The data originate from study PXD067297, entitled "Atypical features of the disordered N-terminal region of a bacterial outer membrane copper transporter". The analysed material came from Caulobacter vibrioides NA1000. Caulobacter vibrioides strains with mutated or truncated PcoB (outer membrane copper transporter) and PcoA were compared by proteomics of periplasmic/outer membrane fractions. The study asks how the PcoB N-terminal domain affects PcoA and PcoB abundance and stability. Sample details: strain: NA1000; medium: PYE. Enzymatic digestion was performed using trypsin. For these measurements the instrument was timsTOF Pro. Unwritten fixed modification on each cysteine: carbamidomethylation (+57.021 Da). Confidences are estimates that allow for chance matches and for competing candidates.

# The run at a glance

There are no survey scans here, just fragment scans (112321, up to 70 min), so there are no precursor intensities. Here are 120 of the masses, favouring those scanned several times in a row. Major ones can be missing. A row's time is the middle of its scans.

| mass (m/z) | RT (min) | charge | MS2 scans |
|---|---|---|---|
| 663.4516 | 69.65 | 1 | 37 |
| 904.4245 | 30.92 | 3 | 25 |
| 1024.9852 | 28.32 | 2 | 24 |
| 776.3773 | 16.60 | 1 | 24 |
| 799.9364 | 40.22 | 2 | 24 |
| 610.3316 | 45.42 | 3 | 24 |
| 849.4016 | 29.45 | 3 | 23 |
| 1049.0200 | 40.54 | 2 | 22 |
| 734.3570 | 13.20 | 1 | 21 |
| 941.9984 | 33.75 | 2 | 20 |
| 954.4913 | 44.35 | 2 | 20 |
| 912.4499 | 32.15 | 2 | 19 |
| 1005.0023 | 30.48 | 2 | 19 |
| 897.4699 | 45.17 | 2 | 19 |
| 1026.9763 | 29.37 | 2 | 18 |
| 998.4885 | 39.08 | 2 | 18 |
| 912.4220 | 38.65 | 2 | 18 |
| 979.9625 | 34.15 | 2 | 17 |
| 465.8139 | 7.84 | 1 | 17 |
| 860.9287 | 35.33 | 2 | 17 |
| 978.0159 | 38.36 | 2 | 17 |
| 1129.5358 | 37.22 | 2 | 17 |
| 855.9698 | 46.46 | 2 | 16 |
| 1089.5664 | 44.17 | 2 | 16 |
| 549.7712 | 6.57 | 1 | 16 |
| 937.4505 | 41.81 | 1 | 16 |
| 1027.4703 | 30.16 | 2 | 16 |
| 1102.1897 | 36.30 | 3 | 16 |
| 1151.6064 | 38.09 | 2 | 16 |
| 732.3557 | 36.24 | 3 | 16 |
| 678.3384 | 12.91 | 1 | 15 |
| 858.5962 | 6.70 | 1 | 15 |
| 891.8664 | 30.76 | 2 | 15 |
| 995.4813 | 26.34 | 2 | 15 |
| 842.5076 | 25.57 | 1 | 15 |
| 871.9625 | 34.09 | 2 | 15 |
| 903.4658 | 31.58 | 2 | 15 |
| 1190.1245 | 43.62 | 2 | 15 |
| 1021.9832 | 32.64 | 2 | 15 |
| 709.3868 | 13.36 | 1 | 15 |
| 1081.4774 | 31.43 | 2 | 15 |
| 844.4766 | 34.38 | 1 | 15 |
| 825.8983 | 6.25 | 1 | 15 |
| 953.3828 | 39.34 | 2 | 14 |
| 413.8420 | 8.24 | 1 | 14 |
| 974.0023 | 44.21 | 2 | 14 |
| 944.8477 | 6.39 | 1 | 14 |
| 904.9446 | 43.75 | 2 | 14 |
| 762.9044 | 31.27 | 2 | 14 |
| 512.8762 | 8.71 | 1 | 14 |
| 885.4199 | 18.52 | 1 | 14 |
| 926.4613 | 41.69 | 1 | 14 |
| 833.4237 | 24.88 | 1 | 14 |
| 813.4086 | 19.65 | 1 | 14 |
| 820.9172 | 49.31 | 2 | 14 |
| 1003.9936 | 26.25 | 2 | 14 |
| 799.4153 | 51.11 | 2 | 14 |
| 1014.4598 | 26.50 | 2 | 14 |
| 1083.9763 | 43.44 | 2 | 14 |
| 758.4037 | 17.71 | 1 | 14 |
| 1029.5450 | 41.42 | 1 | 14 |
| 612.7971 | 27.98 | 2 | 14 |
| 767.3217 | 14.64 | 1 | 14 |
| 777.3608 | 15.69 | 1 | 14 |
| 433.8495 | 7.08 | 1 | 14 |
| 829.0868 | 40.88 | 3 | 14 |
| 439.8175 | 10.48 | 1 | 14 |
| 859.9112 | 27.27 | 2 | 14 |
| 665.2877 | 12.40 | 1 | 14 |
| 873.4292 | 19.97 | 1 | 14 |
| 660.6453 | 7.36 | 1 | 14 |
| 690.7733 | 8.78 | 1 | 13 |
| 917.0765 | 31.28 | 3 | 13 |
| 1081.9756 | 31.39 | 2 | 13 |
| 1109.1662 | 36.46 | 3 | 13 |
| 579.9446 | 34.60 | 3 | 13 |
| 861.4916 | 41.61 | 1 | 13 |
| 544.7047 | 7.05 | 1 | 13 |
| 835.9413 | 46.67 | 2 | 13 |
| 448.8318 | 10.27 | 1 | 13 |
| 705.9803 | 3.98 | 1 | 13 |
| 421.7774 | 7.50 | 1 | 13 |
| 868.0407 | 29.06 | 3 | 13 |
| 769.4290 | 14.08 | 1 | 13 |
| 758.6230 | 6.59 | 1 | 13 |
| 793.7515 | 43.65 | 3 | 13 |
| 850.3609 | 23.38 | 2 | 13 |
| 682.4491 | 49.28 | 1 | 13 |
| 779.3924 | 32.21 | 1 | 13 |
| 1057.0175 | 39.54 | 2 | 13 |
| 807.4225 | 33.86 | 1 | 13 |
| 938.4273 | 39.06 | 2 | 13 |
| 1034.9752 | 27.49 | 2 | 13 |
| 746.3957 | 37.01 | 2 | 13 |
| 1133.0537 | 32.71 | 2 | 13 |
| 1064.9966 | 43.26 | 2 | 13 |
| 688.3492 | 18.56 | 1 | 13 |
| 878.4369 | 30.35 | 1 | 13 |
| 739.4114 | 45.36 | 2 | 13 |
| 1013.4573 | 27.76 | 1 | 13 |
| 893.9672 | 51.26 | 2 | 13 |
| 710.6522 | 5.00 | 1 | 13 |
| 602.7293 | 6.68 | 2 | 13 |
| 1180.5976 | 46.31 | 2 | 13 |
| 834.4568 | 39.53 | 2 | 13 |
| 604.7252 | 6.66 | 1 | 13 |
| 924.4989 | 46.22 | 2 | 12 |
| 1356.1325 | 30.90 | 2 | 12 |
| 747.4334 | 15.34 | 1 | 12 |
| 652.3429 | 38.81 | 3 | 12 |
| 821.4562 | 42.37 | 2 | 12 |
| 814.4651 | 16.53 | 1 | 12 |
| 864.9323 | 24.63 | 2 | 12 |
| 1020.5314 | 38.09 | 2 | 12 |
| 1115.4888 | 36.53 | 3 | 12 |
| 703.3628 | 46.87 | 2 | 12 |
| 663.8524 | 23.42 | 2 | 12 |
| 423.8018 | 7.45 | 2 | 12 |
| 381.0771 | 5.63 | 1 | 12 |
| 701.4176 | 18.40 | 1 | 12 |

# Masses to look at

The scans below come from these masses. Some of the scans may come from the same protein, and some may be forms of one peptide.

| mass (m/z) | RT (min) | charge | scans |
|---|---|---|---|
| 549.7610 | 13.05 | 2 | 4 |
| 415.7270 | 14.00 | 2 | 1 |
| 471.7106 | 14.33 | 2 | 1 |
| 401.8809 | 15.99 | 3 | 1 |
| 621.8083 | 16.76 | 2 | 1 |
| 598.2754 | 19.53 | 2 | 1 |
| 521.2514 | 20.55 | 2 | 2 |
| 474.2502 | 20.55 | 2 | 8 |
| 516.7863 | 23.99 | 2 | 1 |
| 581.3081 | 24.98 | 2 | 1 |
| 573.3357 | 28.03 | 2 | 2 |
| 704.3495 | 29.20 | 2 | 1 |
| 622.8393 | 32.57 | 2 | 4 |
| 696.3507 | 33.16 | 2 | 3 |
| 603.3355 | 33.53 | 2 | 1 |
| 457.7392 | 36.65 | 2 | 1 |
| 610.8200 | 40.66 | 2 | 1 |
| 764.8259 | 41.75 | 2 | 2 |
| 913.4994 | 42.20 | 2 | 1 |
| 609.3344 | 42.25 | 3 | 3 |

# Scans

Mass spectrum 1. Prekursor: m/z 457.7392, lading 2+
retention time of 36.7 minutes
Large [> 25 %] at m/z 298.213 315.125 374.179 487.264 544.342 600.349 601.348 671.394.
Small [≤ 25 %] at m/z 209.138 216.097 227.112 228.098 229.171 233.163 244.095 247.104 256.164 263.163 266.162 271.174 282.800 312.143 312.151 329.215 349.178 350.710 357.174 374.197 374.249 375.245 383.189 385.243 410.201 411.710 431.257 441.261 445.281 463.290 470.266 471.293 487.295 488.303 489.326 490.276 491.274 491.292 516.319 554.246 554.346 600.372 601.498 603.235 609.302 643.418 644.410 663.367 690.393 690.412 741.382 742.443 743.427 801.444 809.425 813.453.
Candidate sequences:
* DGAALLFAH (99%)
Ion assignments:
- 227.112: y2 +AH
- 374.179: y3 +F
- 487.264: y4 +L
- 600.349: y5 +L
- 671.394: y6 +A
- 244.095: b3 +DGA
- 315.125: b4 +A
- 410.201: b5-18
- 741.382: b8-18
- 216.097: a3
- 256.164: internal-AAL
- 298.213: internal-ALL
- 445.281: internal-ALLF

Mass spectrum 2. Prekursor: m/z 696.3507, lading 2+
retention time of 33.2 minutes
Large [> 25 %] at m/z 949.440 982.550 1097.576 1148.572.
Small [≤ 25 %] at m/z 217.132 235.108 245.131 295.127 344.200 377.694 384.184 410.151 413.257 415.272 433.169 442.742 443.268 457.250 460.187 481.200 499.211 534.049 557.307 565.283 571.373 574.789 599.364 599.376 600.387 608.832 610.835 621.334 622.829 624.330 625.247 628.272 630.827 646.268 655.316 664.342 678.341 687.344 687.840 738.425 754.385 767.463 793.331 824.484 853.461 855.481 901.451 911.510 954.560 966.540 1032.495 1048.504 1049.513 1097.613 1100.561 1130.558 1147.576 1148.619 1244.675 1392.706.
Candidate sequences:
* MLVVRPAGSADFE (99%)
Ion assignments:
- 295.127: y2 +FE
- 410.151: y3 +D
- 481.200: y4 +A
- 625.247: y6 +GS
- 793.331: y8 +PA
- 949.440: y9 +R
- 1048.504: y10 +V
- 1147.576: y11 +V
- 630.827: y12^2 +L
- 245.131: b2 +ML
- 344.200: b3 +V
- 443.268: b4 +V
- 599.364: b5 +R
- 767.463: b7 +PA
- 824.484: b8 +G
- 911.510: b9 +S
- 982.550: b10 +A
- 1097.576: b11 +D
- 622.829: b12^2 +F
- 1130.558: y11-17
- 565.283: y11-18^2
- 415.272: a4
- 571.373: a5
- 954.560: a10
- 687.344: p-18^2
- 687.840: p-17^2
- 384.184: internal-PAGSA
- 499.211: internal-PAGSAD
- 1049.513: y10 isotope

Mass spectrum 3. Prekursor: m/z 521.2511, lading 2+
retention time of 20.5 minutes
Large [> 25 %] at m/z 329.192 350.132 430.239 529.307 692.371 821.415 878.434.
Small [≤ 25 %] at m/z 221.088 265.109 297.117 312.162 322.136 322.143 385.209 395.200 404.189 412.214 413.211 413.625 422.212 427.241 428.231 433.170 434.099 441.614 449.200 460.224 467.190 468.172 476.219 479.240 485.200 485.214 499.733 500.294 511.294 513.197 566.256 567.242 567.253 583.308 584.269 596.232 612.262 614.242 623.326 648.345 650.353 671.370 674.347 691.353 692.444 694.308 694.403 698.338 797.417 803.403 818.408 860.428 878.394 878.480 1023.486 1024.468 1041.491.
Candidate sequences:
* YGEYVTGPR (99%)
Ion assignments:
- 329.192: y3 +GPR
- 430.239: y4 +T
- 529.307: y5 +V
- 692.371: y6 +Y
- 821.415: y7 +E
- 878.434: y8 +G
- 221.088: b2 +YG
- 350.132: b3 +E
- 513.197: b4 +Y
- 612.262: b5 +V
- 312.162: y3-17
- 413.211: y4-17
- 511.294: y5-18
- 803.403: y7-18
- 860.428: y8-18
- 485.200: a4
- 584.269: a5
- 1041.491: p
- 449.200: internal-GEYV

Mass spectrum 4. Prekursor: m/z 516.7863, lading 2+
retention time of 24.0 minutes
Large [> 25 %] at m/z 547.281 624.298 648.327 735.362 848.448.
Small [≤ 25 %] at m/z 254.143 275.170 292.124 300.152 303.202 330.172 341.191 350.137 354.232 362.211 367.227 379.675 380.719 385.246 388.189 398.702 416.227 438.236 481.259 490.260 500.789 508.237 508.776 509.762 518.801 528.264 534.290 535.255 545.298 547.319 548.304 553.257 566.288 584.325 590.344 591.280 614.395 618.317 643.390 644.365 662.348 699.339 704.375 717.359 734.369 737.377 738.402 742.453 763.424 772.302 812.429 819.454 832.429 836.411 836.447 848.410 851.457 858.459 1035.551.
Candidate sequences:
* ALISTGEVSR (99%)
Ion assignments:
- 490.260: y4
- 547.281: y5 +G
- 648.327: y6 +T
- 735.362: y7 +S
- 848.448: y8 +I
- 385.246: b4
- 858.459: b9
- 717.359: y7-18
- 367.227: b4-18

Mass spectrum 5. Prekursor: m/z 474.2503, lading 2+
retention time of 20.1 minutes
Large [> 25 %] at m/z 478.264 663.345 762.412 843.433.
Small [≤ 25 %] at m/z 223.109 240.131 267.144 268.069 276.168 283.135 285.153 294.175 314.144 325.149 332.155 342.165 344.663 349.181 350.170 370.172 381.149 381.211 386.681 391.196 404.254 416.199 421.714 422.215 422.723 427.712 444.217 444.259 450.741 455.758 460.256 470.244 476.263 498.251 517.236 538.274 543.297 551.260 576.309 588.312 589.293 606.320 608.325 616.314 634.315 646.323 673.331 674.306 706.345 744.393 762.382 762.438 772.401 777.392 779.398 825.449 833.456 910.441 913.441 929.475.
Candidate sequences:
* NAVGQPSFK (99%)
Ion assignments:
- 381.211: y3 +SFK
- 478.264: y4 +P
- 606.320: y5 +Q
- 663.345: y6 +G
- 762.412: y7 +V
- 833.456: y8 +A
- 285.153: b3 +NAV
- 470.244: b5 +GQ
- 276.168: y2-18
- 460.256: y4-18
- 588.312: y5-18
- 589.293: y5-17
- 646.323: y6-17
- 744.393: y7-18
- 267.144: b3-18
- 325.149: b4-17
- 370.172: internal-GQPS

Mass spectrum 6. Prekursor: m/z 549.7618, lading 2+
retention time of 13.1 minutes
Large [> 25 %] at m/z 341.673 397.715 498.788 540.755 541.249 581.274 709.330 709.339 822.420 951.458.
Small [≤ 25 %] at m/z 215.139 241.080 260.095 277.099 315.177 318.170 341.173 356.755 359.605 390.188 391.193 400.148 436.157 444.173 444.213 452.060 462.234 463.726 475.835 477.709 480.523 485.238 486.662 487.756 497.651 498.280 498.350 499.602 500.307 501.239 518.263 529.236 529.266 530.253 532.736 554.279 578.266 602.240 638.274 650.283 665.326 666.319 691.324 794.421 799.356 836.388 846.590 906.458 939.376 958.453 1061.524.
Candidate sequences:
* RSAEHQIEE (98%)
Ion assignments:
- 277.099: y2 +EE
- 390.188: y3 +I
- 315.177: b3 +RSA
- 444.213: b4 +E
- 581.274: b5 +H
- 709.339: b6 +Q
- 822.420: b7 +I
- 951.458: b8 +E
- 638.274: y5-17
- 691.324: b6-18
- 794.421: a7
- 540.755: p-18^2
- 541.249: p-17^2

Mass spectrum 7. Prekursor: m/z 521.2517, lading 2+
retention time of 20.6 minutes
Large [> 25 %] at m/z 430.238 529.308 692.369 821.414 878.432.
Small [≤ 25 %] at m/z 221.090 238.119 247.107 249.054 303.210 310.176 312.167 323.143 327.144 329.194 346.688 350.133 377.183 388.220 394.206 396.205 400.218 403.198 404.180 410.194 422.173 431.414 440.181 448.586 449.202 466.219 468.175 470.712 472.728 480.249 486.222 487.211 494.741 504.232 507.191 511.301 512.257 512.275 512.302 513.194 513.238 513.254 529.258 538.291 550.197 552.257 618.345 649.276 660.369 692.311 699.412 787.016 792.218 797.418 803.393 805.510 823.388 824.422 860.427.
Same precursor as scan 3 and at about the same time. Shared peaks include scan 3's b3, b4, y3, y4, y5, y6, y7 and y8.
Candidate sequences:
* YGEYVTGPR (99%)
Ion assignments:
- 329.194: y3 +GPR
- 430.238: y4 +T
- 529.308: y5 +V
- 692.369: y6 +Y
- 346.688: y6^2
- 821.414: y7 +E
- 878.432: y8 +G
- 221.090: b2 +YG
- 350.133: b3 +E
- 513.194: b4 +Y
- 312.167: y3-17
- 511.301: y5-18
- 512.275: y5-17
- 803.393: y7-18
- 860.427: y8-18
- 449.202: internal-GEYV

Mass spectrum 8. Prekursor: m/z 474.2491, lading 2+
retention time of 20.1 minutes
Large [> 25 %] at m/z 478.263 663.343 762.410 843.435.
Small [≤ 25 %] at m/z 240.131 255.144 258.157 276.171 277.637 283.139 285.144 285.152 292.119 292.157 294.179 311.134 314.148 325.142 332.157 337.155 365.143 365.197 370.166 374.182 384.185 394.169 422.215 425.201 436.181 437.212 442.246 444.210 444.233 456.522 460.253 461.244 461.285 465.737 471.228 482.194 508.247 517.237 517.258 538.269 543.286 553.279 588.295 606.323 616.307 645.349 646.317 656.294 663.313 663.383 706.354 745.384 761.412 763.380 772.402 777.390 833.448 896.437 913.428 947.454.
Same precursor as scan 5 and at about the same time. Recurring here: that scan's b3, y4, y5, y6, y7 and y8.
Candidate sequences:
* NAVGQPSFK (99%)
Ion assignments:
- 294.179: y2 +FK
- 478.263: y4 +PS
- 606.323: y5 +Q
- 663.343: y6 +G
- 762.410: y7 +V
- 833.448: y8 +A
- 285.152: b3 +NAV
- 276.171: y2-18
- 460.253: y4-18
- 646.317: y6-17
- 745.384: y7-17
- 465.737: p-17^2
- 283.139: internal-GQP
- 314.148: internal-PSF-18
- 332.157: internal-PSF

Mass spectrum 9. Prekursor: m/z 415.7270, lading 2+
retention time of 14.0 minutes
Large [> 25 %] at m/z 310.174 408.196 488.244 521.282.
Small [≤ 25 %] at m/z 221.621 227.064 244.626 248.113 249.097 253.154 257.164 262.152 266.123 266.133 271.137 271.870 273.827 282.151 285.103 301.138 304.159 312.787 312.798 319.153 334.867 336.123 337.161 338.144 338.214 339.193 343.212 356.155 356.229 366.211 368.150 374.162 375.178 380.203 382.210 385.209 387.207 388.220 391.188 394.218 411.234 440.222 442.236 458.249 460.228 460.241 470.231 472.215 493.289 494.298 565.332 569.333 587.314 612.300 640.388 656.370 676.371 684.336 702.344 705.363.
Candidate sequences:
* HQAAIYK (95%)
Ion assignments:
- 310.174: y2 +YK
- 494.298: y4 +AI
- 565.332: y5 +A
- 266.123: b2 +HQ
- 337.161: b3 +A
- 408.196: b4 +A
- 521.282: b5 +I
- 684.336: b6 +Y
- 676.371: y6-17
- 248.113: b2-18
- 249.097: b2-17
- 319.153: b3-18
- 380.203: a4
- 493.289: a5
- 271.137: internal-QAA

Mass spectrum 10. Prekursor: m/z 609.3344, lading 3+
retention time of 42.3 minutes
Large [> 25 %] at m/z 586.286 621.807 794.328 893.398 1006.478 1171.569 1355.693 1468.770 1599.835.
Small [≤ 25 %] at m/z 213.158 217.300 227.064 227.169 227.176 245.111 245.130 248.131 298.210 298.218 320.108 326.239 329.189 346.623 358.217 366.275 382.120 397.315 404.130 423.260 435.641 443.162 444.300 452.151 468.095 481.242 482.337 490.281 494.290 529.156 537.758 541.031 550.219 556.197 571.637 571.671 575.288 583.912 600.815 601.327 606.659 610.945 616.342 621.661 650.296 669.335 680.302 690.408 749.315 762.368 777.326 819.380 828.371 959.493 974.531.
Candidate sequences:
* LIMILAPDEHQAAIYK (99%)
Ion assignments:
- 423.260: y3 +IYK
- 494.290: y4 +A
- 959.493: y8
- 537.758: y9^2 +D
- 1171.569: y10 +P
- 586.286: y10^2
- 621.807: y11^2 +A
- 1355.693: y12 +L
- 1468.770: y13 +I
- 1599.835: y14 +M
- 571.637: y15^3 +I
- 227.176: b2 +LI
- 358.217: b3 +M
- 669.335: y12-18^2
- 245.130: internal-IM
- 298.210: internal-ILA

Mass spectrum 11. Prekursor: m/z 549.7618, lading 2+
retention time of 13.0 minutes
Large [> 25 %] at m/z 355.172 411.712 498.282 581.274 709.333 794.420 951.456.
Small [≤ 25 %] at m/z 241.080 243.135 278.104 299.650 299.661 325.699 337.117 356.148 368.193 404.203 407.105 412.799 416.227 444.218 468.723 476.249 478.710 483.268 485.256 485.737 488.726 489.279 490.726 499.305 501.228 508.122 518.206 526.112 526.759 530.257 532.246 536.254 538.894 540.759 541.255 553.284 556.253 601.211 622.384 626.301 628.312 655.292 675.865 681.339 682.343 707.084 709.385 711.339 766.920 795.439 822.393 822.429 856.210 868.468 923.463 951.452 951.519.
Same precursor as scan 6 and at about the same time. Recurring here: that scan's b4, b5, b6 and b8.
Candidate sequences:
* RSAEHQIEE (95%)
Ion assignments:
- 655.292: y5
- 444.218: b4
- 581.274: b5 +H
- 709.333: b6 +Q
- 355.172: b6^2
- 411.712: b7^2 +I
- 951.456: b8 +E
- 553.284: a5
- 681.339: a6
- 923.463: a8
- 540.759: p-18^2

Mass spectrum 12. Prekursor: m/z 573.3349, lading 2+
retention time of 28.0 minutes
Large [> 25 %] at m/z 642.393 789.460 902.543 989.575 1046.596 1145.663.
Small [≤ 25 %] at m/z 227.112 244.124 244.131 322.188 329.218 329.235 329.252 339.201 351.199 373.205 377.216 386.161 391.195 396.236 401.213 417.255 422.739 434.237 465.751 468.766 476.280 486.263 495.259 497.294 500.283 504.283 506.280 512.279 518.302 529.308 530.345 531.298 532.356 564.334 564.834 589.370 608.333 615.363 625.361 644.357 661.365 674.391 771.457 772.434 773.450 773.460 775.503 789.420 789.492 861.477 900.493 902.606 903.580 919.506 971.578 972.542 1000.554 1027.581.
Candidate sequences:
* VGSLFLRPEK (99%)
Ion assignments:
- 373.205: y3 +PEK
- 529.308: y4 +R
- 642.393: y5 +L
- 789.460: y6 +F
- 902.543: y7 +L
- 989.575: y8 +S
- 1046.596: y9 +G
- 244.131: b3 +VGS
- 504.283: b5 +LF
- 773.460: b7 +LR
- 500.283: b9^2 +PE
- 512.279: y4-17
- 625.361: y5-17
- 772.434: y6-17
- 972.542: y8-17
- 339.201: b4-18
- 564.334: p-18^2
- 1145.663: p
- 530.345: internal-LFLR
- 564.834: p-18^2 isotope

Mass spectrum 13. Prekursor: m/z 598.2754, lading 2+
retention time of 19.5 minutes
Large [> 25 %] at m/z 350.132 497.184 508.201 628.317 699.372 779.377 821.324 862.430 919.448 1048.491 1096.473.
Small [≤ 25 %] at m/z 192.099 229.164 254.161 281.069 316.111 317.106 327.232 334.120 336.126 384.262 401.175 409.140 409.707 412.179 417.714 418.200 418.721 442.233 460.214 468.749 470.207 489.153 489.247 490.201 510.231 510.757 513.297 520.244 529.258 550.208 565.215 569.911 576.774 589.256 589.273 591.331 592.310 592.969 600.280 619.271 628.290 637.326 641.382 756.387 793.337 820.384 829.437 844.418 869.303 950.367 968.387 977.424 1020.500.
Candidate sequences:
* VKVGEDAYGEE (99%)
Ion assignments:
- 334.120: y3 +GEE
- 497.184: y4 +Y
- 869.303: y8
- 968.387: y9 +V
- 1096.473: y10 +K
- 384.262: b4
- 513.297: b5 +E
- 699.372: b7 +DA
- 862.430: b8 +Y
- 919.448: b9 +G
- 1048.491: b10 +E
- 316.111: y3-18
- 550.208: y5-18
- 950.367: y9-18
- 844.418: b8-18
- 1020.500: a10
- 589.273: p-18^2
- 350.132: internal-DAY

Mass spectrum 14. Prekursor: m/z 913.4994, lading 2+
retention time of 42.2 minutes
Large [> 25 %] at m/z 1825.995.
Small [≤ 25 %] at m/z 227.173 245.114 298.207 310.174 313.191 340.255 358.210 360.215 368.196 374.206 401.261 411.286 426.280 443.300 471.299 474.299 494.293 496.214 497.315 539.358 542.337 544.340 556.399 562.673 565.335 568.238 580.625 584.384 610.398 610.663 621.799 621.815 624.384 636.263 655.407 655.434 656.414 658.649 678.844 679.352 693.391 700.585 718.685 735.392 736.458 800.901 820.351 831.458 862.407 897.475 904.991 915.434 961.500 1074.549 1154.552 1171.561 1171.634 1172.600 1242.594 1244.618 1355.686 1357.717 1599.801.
Same neutral mass as scan 10, in a different charge state and at about the same time. The peaks in common include scan 10's b2, b3, y4, y10, y11^2, y12 and y14.
Candidate sequences:
* LIMILAPDEHQAAIYK (99%)
Ion assignments:
- 310.174: y2 +YK
- 494.293: y4 +AI
- 565.335: y5 +A
- 693.391: y6 +Q
- 1171.561: y10
- 1242.594: y11 +A
- 621.815: y11^2
- 1355.686: y12 +L
- 1599.801: y14 +MI
- 227.173: b2 +LI
- 358.210: b3 +M
- 471.299: b4 +I
- 584.384: b5 +L
- 655.434: b6 +A
- 1154.552: y10-17
- 1244.618: b11-17
- 443.300: a4
- 904.991: p-17^2

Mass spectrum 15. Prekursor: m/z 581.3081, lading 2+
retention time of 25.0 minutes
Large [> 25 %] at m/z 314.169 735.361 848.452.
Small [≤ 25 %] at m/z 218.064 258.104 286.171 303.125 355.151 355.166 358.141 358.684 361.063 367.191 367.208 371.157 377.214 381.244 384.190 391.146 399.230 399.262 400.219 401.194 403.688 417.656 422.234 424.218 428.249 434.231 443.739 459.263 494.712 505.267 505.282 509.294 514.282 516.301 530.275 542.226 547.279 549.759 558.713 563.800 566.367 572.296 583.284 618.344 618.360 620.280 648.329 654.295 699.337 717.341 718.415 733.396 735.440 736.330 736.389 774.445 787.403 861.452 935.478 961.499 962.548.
Compared with scan 4, the neutral mass is about 129.04 Da heavier. Recurring here: scan 4's y5, y6, y7 and y8. Moved by the same mass: scan 4's b4 to 514.282 (b5 here).
Candidate sequences:
* EALISTGEVSR (70%)
Ion assignments:
- 547.279: y5
- 648.329: y6 +T
- 735.361: y7 +S
- 848.452: y8 +I
- 314.169: b3 +EAL
- 514.282: b5 +IS
- 717.341: y7-18
- 286.171: a3
- 572.296: p-18^2

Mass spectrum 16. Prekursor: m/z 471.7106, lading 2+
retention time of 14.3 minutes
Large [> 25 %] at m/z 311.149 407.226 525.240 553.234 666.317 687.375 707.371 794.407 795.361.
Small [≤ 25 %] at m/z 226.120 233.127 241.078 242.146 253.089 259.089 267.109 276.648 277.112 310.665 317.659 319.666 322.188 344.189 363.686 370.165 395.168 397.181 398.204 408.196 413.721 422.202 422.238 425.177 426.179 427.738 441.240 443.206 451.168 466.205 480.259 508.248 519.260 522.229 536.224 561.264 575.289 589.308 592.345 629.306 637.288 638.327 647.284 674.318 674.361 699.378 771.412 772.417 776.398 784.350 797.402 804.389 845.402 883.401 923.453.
Compared with scan 6, this peptide measures about 156.10 Da lighter. Shifted by that mass: that scan's b5 to 425.177 (b4 here), b6 to 553.234 (b5 here), b7 to 666.317 (b6 here), b8 to 795.361 (b7 here).
Candidate sequences:
* SAEHQIEE (95%)
Ion assignments:
- 784.350: y6
- 425.177: b4
- 553.234: b5 +Q
- 666.317: b6 +I
- 795.361: b7 +E
- 259.089: y2-18
- 637.288: y5-18
- 397.181: a4
- 525.240: a5
- 638.327: a6
- 395.168: internal-EHQ
- 466.205: internal-AEHQ
- 508.248: internal-EHQI

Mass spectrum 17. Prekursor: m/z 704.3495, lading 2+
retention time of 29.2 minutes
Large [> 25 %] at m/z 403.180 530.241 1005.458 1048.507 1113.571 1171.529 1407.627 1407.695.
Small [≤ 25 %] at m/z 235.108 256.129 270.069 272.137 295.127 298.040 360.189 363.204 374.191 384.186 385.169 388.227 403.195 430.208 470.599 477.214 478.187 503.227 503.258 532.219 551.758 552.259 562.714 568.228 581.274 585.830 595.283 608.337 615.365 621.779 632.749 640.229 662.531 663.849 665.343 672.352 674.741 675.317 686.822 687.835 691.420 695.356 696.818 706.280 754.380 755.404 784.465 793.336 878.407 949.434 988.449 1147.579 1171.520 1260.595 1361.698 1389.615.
Against scan 2, the neutral mass is about 16.00 Da heavier. Shared peaks include that scan's y2, y8, y9, y10 and y11. Shifted by that mass: scan 2's b3 to 360.189, b5 to 615.365, b11 to 1113.571.
Candidate sequences:
* M[Oxidation]LVVRPAGSADFE (99%)
Ion assignments:
- 295.127: y2 +FE
- 568.228: y5 +SAD
- 793.336: y8 +PAG
- 949.434: y9 +R
- 1048.507: y10 +V
- 1147.579: y11 +V
- 360.189: b3 +M[Oxidation]LV
- 615.365: b5 +VR
- 1113.571: b11
- 672.352: p-64^2
- 695.356: p-18^2
- 1407.695: p
- 384.186: internal-PAGSA

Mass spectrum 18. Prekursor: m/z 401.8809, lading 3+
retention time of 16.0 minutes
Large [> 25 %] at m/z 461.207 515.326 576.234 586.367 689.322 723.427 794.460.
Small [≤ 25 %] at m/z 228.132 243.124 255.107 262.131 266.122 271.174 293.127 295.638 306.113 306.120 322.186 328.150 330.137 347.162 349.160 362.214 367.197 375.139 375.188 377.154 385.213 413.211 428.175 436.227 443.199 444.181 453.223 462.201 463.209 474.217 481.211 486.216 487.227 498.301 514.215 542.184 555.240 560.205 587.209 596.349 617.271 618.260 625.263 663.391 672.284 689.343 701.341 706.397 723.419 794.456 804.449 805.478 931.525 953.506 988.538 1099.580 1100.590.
Candidate sequences:
* SQGHAHALNLR (99%)
Ion assignments:
- 515.326: y4
- 586.367: y5 +A
- 723.427: y6 +H
- 362.214: y6^2
- 794.460: y7 +A
- 931.525: y8 +H
- 988.538: y9 +G
- 481.211: b5
- 689.322: b7 +HA
- 271.174: y2-17
- 385.213: y3-17
- 498.301: y4-17
- 706.397: y6-17
- 1099.580: y10-17
- 255.107: b3-18
- 463.209: b5-18
- 672.284: b7-17
- 228.132: internal-LN
- 266.122: internal-GHA
- 322.186: internal-HAL
- 436.227: internal-HALN
- 1100.590: y10-17 isotope

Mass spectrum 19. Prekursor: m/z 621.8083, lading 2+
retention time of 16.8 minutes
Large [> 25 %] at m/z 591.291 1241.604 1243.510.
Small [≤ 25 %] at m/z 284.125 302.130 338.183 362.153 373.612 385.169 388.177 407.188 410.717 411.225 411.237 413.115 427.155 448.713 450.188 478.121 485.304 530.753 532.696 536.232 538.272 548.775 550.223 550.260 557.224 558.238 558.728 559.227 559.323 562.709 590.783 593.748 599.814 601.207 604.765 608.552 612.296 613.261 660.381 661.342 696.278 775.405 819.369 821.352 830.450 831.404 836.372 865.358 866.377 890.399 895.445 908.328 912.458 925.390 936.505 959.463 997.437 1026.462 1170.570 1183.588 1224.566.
Candidate sequences:
* APDEHQAAIYK (30%)
Ion assignments:
- 830.450: y7
- 284.125: b3 +APD
- 550.223: b5 +EH

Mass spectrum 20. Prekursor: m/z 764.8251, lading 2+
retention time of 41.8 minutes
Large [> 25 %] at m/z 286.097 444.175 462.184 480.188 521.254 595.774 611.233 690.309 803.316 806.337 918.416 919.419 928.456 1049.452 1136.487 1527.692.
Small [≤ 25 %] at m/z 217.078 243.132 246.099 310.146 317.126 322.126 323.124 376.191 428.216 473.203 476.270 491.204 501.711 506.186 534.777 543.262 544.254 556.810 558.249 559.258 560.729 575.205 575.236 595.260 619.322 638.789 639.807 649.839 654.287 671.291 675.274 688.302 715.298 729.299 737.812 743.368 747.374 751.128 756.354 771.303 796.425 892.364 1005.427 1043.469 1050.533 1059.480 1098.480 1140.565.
Candidate sequences:
* LDFDQADLMSASTD (99%)
Ion assignments:
- 322.126: y3 +STD
- 480.188: y5 +SA
- 611.233: y6 +M
- 376.191: b3 +LDF
- 491.204: b4 +D
- 690.309: b6 +QA
- 918.416: b8 +DL
- 1049.452: b9 +M
- 1136.487: b10 +S
- 217.078: y2-18
- 462.184: y5-18
- 892.364: y9-18
- 473.203: b4-18
- 506.186: internal-DFDQ

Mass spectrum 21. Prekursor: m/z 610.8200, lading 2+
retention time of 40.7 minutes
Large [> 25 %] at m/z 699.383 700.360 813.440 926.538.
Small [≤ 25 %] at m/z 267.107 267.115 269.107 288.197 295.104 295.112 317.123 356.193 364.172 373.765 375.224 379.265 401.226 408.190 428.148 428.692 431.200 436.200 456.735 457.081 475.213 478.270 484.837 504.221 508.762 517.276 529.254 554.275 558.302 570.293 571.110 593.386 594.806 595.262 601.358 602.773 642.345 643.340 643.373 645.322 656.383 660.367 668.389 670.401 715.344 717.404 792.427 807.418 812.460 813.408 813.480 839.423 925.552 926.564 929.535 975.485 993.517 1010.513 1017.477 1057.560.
Candidate sequences:
* YMLIGIEPQ[Deamidated]R (95%)
Ion assignments:
- 643.340: y5
- 700.360: y6 +G
- 813.440: y7 +I
- 926.538: y8 +L
- 1057.560: y9 +M
- 295.112: b2 +YM
- 408.190: b3 +L
- 267.115: a2

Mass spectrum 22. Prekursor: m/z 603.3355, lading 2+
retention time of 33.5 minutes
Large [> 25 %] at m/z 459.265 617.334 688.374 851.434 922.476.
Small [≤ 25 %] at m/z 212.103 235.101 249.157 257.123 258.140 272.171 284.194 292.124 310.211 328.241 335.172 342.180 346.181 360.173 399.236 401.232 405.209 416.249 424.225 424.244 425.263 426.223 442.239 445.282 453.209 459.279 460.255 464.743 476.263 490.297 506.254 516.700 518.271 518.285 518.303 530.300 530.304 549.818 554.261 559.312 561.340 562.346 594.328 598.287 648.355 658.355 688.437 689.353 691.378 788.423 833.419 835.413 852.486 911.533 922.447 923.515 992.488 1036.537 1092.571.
Candidate sequences:
* LGLAYASAIGGGR (99%)
Ion assignments:
- 346.181: y4
- 459.265: y5 +I
- 530.304: y6 +A
- 617.334: y7 +S
- 688.374: y8 +A
- 851.434: y9 +Y
- 426.223: y9^2
- 922.476: y10 +A
- 518.285: y11^2 +L
- 1092.571: y12 +G
- 284.194: b3 +LGL
- 518.303: b5 +AY
- 442.239: y5-17
- 833.419: y9-18
- 658.355: b7-18
- 594.328: p-18^2

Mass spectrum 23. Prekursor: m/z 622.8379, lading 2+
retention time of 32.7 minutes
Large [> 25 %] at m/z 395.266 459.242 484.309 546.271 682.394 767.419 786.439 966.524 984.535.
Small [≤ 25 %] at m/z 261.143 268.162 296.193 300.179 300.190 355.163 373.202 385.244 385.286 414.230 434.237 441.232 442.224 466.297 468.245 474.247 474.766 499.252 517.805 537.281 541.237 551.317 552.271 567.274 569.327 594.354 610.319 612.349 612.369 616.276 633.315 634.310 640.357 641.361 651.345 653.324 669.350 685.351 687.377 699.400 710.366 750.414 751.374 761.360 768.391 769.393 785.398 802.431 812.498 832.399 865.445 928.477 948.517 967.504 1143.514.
Candidate sequences:
* VVTLAQSSPTLE (99%)
Ion assignments:
- 261.143: y2 +LE
- 459.242: y4 +PT
- 546.271: y5 +S
- 633.315: y6 +S
- 761.360: y7 +Q
- 832.399: y8 +A
- 300.190: b3 +VVT
- 484.309: b5 +LA
- 612.369: b6 +Q
- 699.400: b7 +S
- 786.439: b8 +S
- 984.535: b10 +PT
- 441.232: y4-18
- 395.266: b4-18
- 466.297: b5-18
- 594.354: b6-18
- 966.524: b10-18
- 967.504: b10-17
- 385.244: internal-VTLA
- 414.230: internal-TLAQ

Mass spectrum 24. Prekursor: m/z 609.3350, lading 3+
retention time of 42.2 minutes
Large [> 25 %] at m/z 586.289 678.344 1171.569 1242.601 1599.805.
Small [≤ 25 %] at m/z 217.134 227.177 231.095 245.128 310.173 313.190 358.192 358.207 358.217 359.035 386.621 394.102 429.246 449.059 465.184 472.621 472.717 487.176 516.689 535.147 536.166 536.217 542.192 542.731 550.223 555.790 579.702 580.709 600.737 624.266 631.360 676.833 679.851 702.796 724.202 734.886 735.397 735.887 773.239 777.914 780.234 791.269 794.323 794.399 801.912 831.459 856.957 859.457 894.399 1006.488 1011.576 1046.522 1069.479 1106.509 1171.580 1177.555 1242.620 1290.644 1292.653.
The same neutral mass as scan 14, in a different charge state and at about the same time. Shared peaks include that scan's b2, b3, y2, y10, y11 and y14.
Candidate sequences:
* LIMILAPDEHQAAIYK (90%)
Ion assignments:
- 310.173: y2 +YK
- 1171.569: y10
- 586.289: y10^2
- 1242.620: y11 +A
- 678.344: y12^2 +L
- 734.886: y13^2 +I
- 1599.805: y14 +M
- 856.957: y15^2 +I
- 227.177: b2 +LI
- 358.217: b3 +M

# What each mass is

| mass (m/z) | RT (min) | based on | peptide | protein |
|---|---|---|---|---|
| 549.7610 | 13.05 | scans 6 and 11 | RSAEHQIEE | ilvC |
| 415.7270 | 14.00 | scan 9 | HQAAIYK | ilvC |
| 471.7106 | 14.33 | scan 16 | SAEHQIEE | ilvC |
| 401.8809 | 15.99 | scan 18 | SQGHAHALNLR | ilvC |
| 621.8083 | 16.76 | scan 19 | APDEHQAAIYK (only a guess) | ilvC, if the peptide is right |
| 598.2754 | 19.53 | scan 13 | VKVGEDAYGEE | Arginine N-succinyltransferase, beta chain (A0A0H3CA03) |
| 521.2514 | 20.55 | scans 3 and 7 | YGEYVTGPR | ilvC |
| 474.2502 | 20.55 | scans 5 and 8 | NAVGQPSFK | ilvC |
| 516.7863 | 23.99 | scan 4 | ALISTGEVSR | Arginine N-succinyltransferase, beta chain (A0A0H3CA03) |
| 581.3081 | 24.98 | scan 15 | EALISTGEVSR (uncertain) | Arginine N-succinyltransferase, beta chain (A0A0H3CA03), if the peptide is right |
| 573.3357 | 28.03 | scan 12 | VGSLFLRPEK | Arginine N-succinyltransferase, beta chain (A0A0H3CA03) |
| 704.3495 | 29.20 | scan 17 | M[Oxidation]LVVRPAGSADFE | Arginine N-succinyltransferase, beta chain (A0A0H3CA03) |
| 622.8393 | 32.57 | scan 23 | VVTLAQSSPTLE | Arginine N-succinyltransferase, beta chain (A0A0H3CA03) |
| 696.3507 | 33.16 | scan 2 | MLVVRPAGSADFE | Arginine N-succinyltransferase, beta chain (A0A0H3CA03) |
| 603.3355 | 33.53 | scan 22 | LGLAYASAIGGGR | ilvC |
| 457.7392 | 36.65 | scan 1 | DGAALLFAH | ilvC |
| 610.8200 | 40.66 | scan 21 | YMLIGIEPQ[Deamidated]R | Arginine N-succinyltransferase, beta chain (A0A0H3CA03) |
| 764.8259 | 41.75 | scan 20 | LDFDQADLMSASTD | Arginine N-succinyltransferase, beta chain (A0A0H3CA03) |
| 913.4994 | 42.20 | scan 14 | LIMILAPDEHQAAIYK | ilvC |
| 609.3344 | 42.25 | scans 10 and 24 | LIMILAPDEHQAAIYK | ilvC |

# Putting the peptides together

- Scans 1, 3, 5, 6, 7, 8, 9, 10, 11, 14, 16, 18, 22 and 24: 9 peptides of Ketol-acid reductoisomerase (NADP(+)) (ilvC, B8GXW2). These scans cover residues 26-36, 76-91, 100-108, 164-176, 257-265, 295-303 and 308-316 of its 339 residues. Scan 19 may belong here too.
- Scans 2, 4, 12, 13, 17, 20, 21 and 23: 7 peptides of Arginine N-succinyltransferase, beta chain (CCNA_01678, A0A0H3CA03). These scans cover residues 1-13, 91-102, 122-131, 145-154, 186-199 and 277-297 of its 334 residues. Scan 15 may belong here too.